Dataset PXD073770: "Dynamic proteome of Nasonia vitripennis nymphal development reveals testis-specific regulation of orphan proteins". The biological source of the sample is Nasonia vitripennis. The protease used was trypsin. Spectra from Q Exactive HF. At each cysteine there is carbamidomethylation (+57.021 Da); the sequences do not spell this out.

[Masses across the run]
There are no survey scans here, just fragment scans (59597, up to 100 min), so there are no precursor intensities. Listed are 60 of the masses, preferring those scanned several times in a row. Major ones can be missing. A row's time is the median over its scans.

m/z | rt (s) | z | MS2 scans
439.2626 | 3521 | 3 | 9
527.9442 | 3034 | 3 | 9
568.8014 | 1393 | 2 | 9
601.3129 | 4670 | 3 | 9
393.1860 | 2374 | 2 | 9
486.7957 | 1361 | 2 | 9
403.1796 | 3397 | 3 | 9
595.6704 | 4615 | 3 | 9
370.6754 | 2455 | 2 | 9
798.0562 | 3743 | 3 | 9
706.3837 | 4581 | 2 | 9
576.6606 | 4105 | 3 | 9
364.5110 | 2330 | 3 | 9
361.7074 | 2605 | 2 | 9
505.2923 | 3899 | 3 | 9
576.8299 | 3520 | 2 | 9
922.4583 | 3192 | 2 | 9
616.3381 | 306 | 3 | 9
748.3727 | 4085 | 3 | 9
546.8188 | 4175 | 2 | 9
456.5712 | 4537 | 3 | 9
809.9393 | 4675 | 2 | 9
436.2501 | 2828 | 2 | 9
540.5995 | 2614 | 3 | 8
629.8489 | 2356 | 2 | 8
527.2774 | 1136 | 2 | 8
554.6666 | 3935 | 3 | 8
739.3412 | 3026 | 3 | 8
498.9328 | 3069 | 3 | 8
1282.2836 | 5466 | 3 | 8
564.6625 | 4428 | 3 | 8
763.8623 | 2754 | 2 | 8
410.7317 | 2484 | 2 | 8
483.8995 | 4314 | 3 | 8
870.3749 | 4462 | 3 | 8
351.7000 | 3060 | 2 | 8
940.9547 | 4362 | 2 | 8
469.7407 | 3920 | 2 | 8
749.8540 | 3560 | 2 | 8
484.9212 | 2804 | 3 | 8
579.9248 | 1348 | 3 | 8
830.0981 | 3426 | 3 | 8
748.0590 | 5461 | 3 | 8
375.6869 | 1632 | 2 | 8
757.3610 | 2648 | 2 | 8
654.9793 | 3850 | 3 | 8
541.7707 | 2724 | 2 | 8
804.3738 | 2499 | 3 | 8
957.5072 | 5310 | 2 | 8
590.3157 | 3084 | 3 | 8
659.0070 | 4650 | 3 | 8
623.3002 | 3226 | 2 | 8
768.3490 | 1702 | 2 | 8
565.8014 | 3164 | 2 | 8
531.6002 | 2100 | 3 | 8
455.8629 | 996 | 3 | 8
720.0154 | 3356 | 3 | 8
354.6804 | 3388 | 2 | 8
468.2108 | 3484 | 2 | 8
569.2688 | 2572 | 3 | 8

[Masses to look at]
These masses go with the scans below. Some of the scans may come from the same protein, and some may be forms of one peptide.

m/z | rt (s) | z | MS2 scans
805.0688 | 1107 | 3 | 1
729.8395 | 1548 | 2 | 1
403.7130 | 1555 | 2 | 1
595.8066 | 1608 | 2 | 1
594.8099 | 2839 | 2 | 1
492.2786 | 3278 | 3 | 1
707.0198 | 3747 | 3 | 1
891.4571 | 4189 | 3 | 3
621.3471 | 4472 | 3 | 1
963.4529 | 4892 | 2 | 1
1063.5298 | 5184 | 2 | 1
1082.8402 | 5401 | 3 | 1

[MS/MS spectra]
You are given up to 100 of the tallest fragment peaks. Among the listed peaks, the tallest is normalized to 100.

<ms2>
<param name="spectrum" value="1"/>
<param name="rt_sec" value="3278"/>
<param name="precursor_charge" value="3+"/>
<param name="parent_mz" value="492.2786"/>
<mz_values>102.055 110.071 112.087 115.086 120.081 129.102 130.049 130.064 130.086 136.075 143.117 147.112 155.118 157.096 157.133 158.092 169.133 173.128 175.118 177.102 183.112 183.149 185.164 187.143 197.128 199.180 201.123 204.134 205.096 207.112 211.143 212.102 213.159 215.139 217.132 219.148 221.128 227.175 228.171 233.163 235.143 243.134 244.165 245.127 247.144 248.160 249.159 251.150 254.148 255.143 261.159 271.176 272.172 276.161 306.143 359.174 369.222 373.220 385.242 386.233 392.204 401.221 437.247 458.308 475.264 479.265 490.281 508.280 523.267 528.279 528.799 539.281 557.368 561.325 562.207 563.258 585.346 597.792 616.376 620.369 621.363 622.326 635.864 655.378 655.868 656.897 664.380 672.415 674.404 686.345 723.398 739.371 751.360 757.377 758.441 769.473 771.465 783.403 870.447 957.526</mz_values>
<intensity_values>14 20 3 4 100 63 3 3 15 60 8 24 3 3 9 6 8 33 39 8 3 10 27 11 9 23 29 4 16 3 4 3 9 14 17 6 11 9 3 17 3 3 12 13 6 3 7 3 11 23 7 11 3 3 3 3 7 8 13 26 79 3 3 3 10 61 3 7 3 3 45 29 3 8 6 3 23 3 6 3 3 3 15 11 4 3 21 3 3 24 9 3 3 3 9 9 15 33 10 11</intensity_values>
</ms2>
Possible sequences:
1) FGTIVPFTSRPPR: 0.99
Protein: MAGUK p55 subfamily member 6 (A0A7M7IVG4)
Annotated peaks: {"112.087": "imm R-NH3", "120.081": "imm F", "158.092": "y1-NH3", "175.118": "y1", "177.102": "a2", "205.096": "b2", "255.143": "y2-NH3", "272.172": "y2", "306.143": "b3", "369.222": "y3", "401.221": "b4-H2O", "479.265": "y8^2", "528.799": "y9^2", "585.346": "y10^2", "635.864": "y11^2", "655.868": "y12-NH3^2", "664.380": "y12^2", "957.526": "y8"}

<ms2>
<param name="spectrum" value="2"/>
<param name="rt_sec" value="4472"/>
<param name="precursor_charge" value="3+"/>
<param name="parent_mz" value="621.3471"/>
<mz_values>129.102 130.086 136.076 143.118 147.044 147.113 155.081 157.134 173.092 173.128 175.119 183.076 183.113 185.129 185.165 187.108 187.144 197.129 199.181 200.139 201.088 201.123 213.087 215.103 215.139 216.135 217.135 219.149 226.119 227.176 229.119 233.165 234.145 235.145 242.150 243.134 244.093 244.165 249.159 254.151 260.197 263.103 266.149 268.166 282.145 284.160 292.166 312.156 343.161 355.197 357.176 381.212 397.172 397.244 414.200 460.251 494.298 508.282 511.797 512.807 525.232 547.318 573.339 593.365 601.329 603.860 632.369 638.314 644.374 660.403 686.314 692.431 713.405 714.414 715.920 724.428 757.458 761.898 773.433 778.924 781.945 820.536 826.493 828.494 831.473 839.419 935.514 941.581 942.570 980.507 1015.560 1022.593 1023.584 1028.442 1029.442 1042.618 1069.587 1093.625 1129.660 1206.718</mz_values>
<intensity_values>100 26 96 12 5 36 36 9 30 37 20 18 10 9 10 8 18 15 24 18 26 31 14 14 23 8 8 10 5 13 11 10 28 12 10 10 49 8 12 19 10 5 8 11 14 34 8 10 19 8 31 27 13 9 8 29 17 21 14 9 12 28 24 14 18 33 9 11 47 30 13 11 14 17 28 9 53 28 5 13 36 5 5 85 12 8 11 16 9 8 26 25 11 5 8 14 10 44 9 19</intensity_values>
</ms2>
Possible sequences:
1) EAVDQLIASDKVVIFSK: 0.99
Protein: Glutaredoxin-2, mitochondrial (A0A7M7Q1I6)
Annotated peaks: {"129.102": "y1-H2O", "130.086": "y1-NH3", "147.113": "y1", "173.092": "a2", "183.076": "b2-H2O", "201.088": "b2", "216.135": "y2-H2O", "234.145": "y2", "282.145": "b3-H2O", "343.161": "int. VDQ", "357.176": "int. DQL", "381.212": "y3", "397.172": "b4-H2O", "414.200": "int. AVDQ", "494.298": "y4", "511.797": "y9^2", "525.232": "b5-H2O", "547.318": "y10^2", "593.365": "y5", "603.860": "y11^2", "638.314": "b6-H2O", "660.403": "y12^2", "692.431": "y6", "715.920": "y13-NH3^2", "724.428": "y13^2", "773.433": "y14-NH3^2", "781.945": "y14^2", "820.536": "y7", "831.473": "y15^2", "1022.593": "y9", "1093.625": "y10", "1206.718": "y11"}
Apparently also in the isolation window: LSTIALALGVER/2 at m/z 621.87, with y1 175.119, b2 201.123, y4 460.251, y5 573.339, y6 644.374, y7 757.458, y8 828.494, y9 941.581, y11 1129.660

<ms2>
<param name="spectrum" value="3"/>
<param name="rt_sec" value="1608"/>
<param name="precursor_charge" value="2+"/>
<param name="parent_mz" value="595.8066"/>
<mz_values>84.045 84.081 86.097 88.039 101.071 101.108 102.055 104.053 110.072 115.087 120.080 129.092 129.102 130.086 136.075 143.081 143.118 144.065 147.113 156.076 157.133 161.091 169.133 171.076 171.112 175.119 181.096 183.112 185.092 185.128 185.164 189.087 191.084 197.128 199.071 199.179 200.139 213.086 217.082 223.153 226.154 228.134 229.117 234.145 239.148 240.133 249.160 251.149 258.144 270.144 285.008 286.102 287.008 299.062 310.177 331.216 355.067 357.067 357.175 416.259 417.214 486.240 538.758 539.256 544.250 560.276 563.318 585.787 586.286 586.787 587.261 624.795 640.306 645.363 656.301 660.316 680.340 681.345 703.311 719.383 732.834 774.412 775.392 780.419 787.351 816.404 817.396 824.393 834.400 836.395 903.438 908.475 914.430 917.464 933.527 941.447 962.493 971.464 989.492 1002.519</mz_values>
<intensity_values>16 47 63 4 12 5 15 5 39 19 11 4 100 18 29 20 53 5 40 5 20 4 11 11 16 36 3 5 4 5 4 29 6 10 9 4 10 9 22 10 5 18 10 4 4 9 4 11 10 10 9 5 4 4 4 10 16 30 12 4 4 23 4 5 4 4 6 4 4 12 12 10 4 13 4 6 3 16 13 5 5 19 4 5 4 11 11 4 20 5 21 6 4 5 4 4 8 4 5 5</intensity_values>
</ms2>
Possible sequences:
1) STVEESAALQR: 0.99
Protein: MAGUK p55 subfamily member 6 (A0A7M7IVG4)
Annotated peaks: {"84.045": "imm E-H2O", "86.097": "imm L/I", "101.071": "imm Q", "102.055": "imm E", "161.091": "a2", "171.076": "b2-H2O", "175.119": "y1", "189.087": "b2", "270.144": "b3-H2O", "416.259": "y3", "645.363": "y6", "774.412": "y7", "903.438": "y8", "1002.519": "y9"}

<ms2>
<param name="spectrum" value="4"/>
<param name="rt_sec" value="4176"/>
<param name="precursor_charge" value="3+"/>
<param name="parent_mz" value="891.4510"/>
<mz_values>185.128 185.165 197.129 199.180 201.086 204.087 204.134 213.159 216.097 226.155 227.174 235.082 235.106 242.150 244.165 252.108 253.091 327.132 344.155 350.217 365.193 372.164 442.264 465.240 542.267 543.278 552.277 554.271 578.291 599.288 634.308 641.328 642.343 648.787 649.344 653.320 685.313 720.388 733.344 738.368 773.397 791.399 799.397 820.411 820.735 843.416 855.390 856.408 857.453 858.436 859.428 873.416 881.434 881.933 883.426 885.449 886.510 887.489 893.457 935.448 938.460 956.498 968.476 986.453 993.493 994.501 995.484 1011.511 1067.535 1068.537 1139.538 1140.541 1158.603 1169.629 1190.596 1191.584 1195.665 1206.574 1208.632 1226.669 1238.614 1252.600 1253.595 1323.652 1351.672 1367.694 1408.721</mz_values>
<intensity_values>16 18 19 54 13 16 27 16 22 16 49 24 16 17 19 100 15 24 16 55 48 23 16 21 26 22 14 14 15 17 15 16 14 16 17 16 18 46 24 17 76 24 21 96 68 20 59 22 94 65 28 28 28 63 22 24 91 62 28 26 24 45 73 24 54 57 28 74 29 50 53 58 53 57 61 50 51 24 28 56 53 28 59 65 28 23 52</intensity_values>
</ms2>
Possible sequences: unidentified

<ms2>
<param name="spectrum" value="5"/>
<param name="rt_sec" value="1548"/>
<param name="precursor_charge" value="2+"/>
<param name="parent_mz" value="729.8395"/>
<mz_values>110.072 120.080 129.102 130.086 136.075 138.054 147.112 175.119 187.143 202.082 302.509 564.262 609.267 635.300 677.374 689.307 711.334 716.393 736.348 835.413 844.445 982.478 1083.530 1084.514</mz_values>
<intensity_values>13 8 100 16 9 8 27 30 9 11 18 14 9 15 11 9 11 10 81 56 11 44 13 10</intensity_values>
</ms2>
Possible sequences:
1) SSNSTFVTASENSK: 0.99
Protein: Uncharacterized protein (A0A7M7GDW4)
Annotated peaks: {"120.080": "imm F", "129.102": "y1-H2O", "130.086": "y1-NH3", "147.112": "y1", "202.082": "int. SN", "564.262": "y5", "635.300": "y6", "736.348": "y7", "835.413": "y8", "982.478": "y9", "1083.530": "y10"}

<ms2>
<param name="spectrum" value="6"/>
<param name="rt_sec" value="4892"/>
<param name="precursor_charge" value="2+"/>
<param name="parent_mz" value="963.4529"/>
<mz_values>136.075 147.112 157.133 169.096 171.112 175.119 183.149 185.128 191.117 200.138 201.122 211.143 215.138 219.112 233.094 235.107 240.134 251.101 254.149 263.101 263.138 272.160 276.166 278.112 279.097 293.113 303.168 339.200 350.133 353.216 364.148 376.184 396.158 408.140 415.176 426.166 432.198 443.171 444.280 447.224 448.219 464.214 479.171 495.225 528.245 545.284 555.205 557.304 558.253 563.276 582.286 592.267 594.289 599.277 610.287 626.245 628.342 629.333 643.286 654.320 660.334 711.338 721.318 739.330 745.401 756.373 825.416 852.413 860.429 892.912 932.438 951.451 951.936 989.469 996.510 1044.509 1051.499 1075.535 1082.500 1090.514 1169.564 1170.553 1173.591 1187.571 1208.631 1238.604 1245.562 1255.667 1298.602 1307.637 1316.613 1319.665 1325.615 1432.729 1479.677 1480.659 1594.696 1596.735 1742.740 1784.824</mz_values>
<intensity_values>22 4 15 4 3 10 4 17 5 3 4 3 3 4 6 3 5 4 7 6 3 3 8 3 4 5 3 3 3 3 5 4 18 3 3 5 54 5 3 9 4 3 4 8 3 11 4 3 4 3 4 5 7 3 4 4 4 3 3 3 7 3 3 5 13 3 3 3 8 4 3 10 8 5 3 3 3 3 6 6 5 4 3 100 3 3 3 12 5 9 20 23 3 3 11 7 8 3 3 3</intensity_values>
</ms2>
Possible sequences:
1) ALFDYEPTEDSLLPCR: 0.99
Protein: MAGUK p55 subfamily member 6 (A0A7M7IVG4)
Annotated peaks: {"136.075": "imm Y", "157.133": "a2", "175.119": "y1", "183.149": "int. LP-CO", "185.128": "b2", "201.122": "int. SL", "211.143": "int. LP", "235.107": "int. FD-CO", "251.101": "int. DY-CO", "263.101": "int. FD", "279.097": "int. DY", "293.113": "int. YE", "376.184": "int. LFD", "408.140": "int. DYE", "415.176": "y3-NH3", "426.166": "int. FDY", "432.198": "y3", "447.224": "b4", "545.284": "y4", "555.205": "int. FDYE", "594.289": "y10^2", "610.287": "b5", "711.338": "a6", "721.318": "b6-H2O", "739.330": "b6", "745.401": "y6", "860.429": "y7", "989.469": "y8", "1090.514": "y9", "1169.564": "y10-H2O", "1170.553": "y10-NH3", "1187.571": "y10", "1298.602": "y11-H2O", "1316.613": "y11", "1479.677": "y12", "1594.696": "y13"}

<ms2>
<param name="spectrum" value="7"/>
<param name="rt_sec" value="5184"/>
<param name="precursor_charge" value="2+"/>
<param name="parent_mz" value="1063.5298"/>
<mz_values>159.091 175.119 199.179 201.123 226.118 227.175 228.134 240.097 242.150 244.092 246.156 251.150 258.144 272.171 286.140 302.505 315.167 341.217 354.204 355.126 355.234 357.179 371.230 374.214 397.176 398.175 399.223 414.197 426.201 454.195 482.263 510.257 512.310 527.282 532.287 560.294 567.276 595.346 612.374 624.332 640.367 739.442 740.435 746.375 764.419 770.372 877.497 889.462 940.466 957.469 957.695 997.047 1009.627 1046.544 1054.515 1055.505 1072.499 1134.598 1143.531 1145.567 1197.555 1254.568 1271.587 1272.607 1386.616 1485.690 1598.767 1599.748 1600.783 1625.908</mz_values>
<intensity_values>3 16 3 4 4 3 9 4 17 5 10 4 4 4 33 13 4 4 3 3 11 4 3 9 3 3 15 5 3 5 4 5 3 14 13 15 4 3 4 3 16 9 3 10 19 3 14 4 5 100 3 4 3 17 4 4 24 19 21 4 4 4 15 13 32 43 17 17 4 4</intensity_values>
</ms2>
Possible sequences:
1) GDILQIVDQADPNWWQAR via the M+1 peak: 0.99
Protein: MAGUK p55 subfamily member 6 (A0A7M7IVG4)
Annotated peaks: {"159.091": "imm W", "175.119": "y1", "199.179": "int. IL-CO", "227.175": "int. IL", "242.150": "int. LQ", "244.092": "int. DQ", "246.156": "y2", "258.144": "a3", "286.140": "b3", "341.217": "int. QIV", "355.234": "int. ILQ", "371.230": "a4", "374.214": "y3", "399.223": "b4", "414.197": "int. VDQA", "510.257": "b5-NH3", "527.282": "b5", "560.294": "y4", "612.374": "a6", "640.367": "b6", "739.442": "b7", "746.375": "y5", "957.469": "y7", "1054.515": "parent-NH3^2", "1072.499": "y8", "1143.531": "y9", "1254.568": "y10-NH3", "1271.587": "y10", "1386.616": "y11", "1485.690": "y12", "1598.767": "y13"}

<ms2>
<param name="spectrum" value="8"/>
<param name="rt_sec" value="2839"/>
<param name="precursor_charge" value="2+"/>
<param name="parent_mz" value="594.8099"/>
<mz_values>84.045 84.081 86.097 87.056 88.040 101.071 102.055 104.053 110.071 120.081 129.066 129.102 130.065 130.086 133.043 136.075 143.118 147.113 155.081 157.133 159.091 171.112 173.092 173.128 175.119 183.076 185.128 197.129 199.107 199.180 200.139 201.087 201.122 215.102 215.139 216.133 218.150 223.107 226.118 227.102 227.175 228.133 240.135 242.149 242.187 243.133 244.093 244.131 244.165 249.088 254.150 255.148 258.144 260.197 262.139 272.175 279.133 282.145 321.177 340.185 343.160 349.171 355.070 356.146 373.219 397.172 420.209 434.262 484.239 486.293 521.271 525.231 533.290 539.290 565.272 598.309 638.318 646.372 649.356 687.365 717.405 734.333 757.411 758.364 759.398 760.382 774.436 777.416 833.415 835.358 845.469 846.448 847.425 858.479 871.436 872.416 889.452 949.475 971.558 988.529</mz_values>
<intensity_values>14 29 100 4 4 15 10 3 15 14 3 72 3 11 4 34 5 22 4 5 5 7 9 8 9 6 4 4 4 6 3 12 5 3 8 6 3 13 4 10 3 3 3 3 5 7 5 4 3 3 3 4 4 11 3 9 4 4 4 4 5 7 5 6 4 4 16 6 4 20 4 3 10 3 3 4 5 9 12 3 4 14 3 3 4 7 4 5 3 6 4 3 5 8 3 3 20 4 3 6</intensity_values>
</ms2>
Against scan 2, this peptide measures about 673.41 Da lighter. Recurring here: scan 2's b2 and y1. Moved by the same mass: scan 2's y9 to 349.171 (y3 here), y10 to 420.209 (y4 here), y11 to 533.290 (y5 here).
Possible sequences:
1) EAVDQLIASDK: 0.99
Protein: Glutaredoxin-2, mitochondrial (A0A7M7Q1I6)
Annotated peaks: {"84.045": "imm E-H2O", "84.081": "imm K-NH3", "86.097": "imm L/I", "88.040": "imm D", "101.071": "imm Q", "102.055": "a1", "129.102": "y1-H2O", "130.086": "y1-NH3", "147.113": "y1", "173.092": "a2", "183.076": "b2-H2O", "201.087": "b2", "244.131": "y2-H2O", "258.144": "y5-H2O^2", "262.139": "y2", "282.145": "b3-H2O", "343.160": "int. VDQ", "349.171": "y3", "397.172": "b4-H2O", "420.209": "y4", "525.231": "b5-H2O", "533.290": "y5", "638.318": "b6-H2O", "646.372": "y6", "757.411": "y7-NH3", "774.436": "y7", "889.452": "y8", "988.529": "y9"}

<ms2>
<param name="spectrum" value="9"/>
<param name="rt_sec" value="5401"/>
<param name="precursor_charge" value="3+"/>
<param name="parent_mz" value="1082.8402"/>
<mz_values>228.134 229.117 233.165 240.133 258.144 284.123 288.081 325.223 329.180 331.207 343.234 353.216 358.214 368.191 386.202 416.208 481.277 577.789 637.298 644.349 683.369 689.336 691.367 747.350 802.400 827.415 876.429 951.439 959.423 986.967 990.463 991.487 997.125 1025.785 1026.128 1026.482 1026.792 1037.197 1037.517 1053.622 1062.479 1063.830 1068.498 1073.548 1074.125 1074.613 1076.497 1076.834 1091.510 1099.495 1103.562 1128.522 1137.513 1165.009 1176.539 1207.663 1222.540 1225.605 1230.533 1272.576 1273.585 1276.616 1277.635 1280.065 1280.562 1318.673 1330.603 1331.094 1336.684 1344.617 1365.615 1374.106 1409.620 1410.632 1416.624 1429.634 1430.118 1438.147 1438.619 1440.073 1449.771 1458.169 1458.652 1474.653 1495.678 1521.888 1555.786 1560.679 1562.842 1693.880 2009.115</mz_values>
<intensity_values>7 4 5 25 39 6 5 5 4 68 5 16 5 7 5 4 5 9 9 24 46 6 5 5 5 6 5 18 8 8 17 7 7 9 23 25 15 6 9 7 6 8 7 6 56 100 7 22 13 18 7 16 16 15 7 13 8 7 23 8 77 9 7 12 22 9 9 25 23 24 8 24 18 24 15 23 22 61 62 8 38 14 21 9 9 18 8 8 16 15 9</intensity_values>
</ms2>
Possible sequences: unknown

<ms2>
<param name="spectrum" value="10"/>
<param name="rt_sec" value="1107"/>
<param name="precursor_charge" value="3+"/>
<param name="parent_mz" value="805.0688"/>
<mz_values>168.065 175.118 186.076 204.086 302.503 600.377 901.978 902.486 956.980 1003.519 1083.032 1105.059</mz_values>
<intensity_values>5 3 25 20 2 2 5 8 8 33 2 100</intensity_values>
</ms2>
Possible sequences: none found

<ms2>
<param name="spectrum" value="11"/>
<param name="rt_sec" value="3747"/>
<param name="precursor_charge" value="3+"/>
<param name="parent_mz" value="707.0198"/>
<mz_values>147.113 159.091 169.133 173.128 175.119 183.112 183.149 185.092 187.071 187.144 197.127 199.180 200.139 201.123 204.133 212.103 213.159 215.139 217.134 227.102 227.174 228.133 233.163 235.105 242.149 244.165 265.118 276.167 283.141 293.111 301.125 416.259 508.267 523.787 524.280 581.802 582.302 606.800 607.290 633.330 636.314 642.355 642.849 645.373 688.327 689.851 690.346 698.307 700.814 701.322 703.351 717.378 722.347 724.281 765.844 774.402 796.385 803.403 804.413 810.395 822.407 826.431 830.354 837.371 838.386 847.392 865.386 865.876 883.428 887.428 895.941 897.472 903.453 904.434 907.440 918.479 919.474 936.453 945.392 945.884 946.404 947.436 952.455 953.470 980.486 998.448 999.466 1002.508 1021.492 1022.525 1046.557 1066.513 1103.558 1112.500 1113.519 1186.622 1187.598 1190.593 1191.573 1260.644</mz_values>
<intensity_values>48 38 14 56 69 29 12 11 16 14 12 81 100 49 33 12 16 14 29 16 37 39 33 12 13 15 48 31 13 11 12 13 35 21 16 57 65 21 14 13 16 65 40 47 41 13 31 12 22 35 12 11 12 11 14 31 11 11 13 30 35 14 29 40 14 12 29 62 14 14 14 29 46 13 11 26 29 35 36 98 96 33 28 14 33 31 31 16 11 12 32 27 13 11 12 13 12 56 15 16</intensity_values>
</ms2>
Against scan 3, this peptide measures about 928.44 Da heavier. Recurring here: scan 3's y1, y3, y6, y7, y8 and y9.
Possible sequences:
1) NLTEDDLKSTVEESAALQR: 0.99
Protein: MAGUK p55 subfamily member 6 (A0A7M7IVG4)
Annotated peaks: {"175.119": "y1", "200.139": "a2", "228.133": "b2", "416.259": "y3", "645.373": "y6", "774.402": "y7", "822.407": "y15-H2O^2", "887.428": "y16-NH3^2", "895.941": "y16^2", "903.453": "y8", "999.466": "b9-NH3", "1002.508": "y9", "1103.558": "y10", "1190.593": "y11"}

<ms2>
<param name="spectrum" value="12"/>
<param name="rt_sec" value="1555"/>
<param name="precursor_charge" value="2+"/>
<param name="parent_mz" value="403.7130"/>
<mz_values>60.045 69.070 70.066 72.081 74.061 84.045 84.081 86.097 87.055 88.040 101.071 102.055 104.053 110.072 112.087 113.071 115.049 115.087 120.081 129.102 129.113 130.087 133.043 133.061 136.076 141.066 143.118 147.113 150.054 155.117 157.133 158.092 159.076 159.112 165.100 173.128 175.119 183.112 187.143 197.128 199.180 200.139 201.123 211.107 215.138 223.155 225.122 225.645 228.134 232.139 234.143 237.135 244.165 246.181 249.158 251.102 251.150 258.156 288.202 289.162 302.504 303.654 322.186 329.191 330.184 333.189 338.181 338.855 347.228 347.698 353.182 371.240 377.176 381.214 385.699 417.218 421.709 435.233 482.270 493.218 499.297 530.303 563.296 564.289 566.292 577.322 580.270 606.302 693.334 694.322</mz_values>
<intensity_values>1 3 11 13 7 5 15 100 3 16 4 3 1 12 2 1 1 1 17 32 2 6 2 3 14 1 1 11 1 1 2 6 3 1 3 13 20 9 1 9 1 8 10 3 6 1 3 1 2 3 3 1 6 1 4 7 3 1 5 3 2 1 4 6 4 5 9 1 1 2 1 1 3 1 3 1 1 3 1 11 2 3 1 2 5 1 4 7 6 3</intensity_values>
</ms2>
Possible sequences:
1) ISICGTR: 0.95
Protein: MAGUK p55 subfamily member 6 (A0A7M7IVG4)
Annotated peaks: {"60.045": "imm S", "74.061": "imm T", "86.097": "imm L/I", "112.087": "imm R-NH3", "129.113": "imm R", "133.043": "imm C(cam)", "158.092": "y1-NH3", "173.128": "a2", "175.119": "y1", "183.112": "b2-H2O", "201.123": "b2", "258.156": "y2-H2O", "303.654": "y5^2", "333.189": "y3", "493.218": "y4", "606.302": "y5", "693.334": "y6"}

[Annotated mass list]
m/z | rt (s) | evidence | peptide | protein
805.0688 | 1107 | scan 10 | not assigned | -
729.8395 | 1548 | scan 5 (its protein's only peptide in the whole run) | SSNSTFVTASENSK | Uncharacterized protein (A0A7M7GDW4) (rests on one peptide)
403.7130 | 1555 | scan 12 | ISICGTR | MAGUK p55 subfamily member 6 (A0A7M7IVG4)
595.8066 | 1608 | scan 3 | STVEESAALQR | MAGUK p55 subfamily member 6 (A0A7M7IVG4)
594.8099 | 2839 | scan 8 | EAVDQLIASDK | Glutaredoxin-2, mitochondrial (A0A7M7Q1I6)
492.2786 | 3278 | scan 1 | FGTIVPFTSRPPR | MAGUK p55 subfamily member 6 (A0A7M7IVG4)
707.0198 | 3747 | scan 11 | NLTEDDLKSTVEESAALQR | MAGUK p55 subfamily member 6 (A0A7M7IVG4)
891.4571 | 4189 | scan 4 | not assigned | -
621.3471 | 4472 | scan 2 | EAVDQLIASDKVVIFSK | Glutaredoxin-2, mitochondrial (A0A7M7Q1I6)
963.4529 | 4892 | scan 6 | ALFDYEPTEDSLLPCR | MAGUK p55 subfamily member 6 (A0A7M7IVG4)
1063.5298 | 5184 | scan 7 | GDILQIVDQADPNWWQAR via the M+1 peak | MAGUK p55 subfamily member 6 (A0A7M7IVG4)
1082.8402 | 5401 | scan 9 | not assigned | -

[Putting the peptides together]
- Scans 1, 3, 6, 7, 11 and 12: 6 peptides of MAGUK p55 subfamily member 6 (A0A7M7IVG4). These scans cover residues 333-348, 357-374, 410-416, 481-493 and 596-614 of its 656 residues.
- Scans 2 and 8: 2 peptides of Glutaredoxin-2, mitochondrial (A0A7M7Q1I6). These scans cover residues 59-75 of its 151 residues.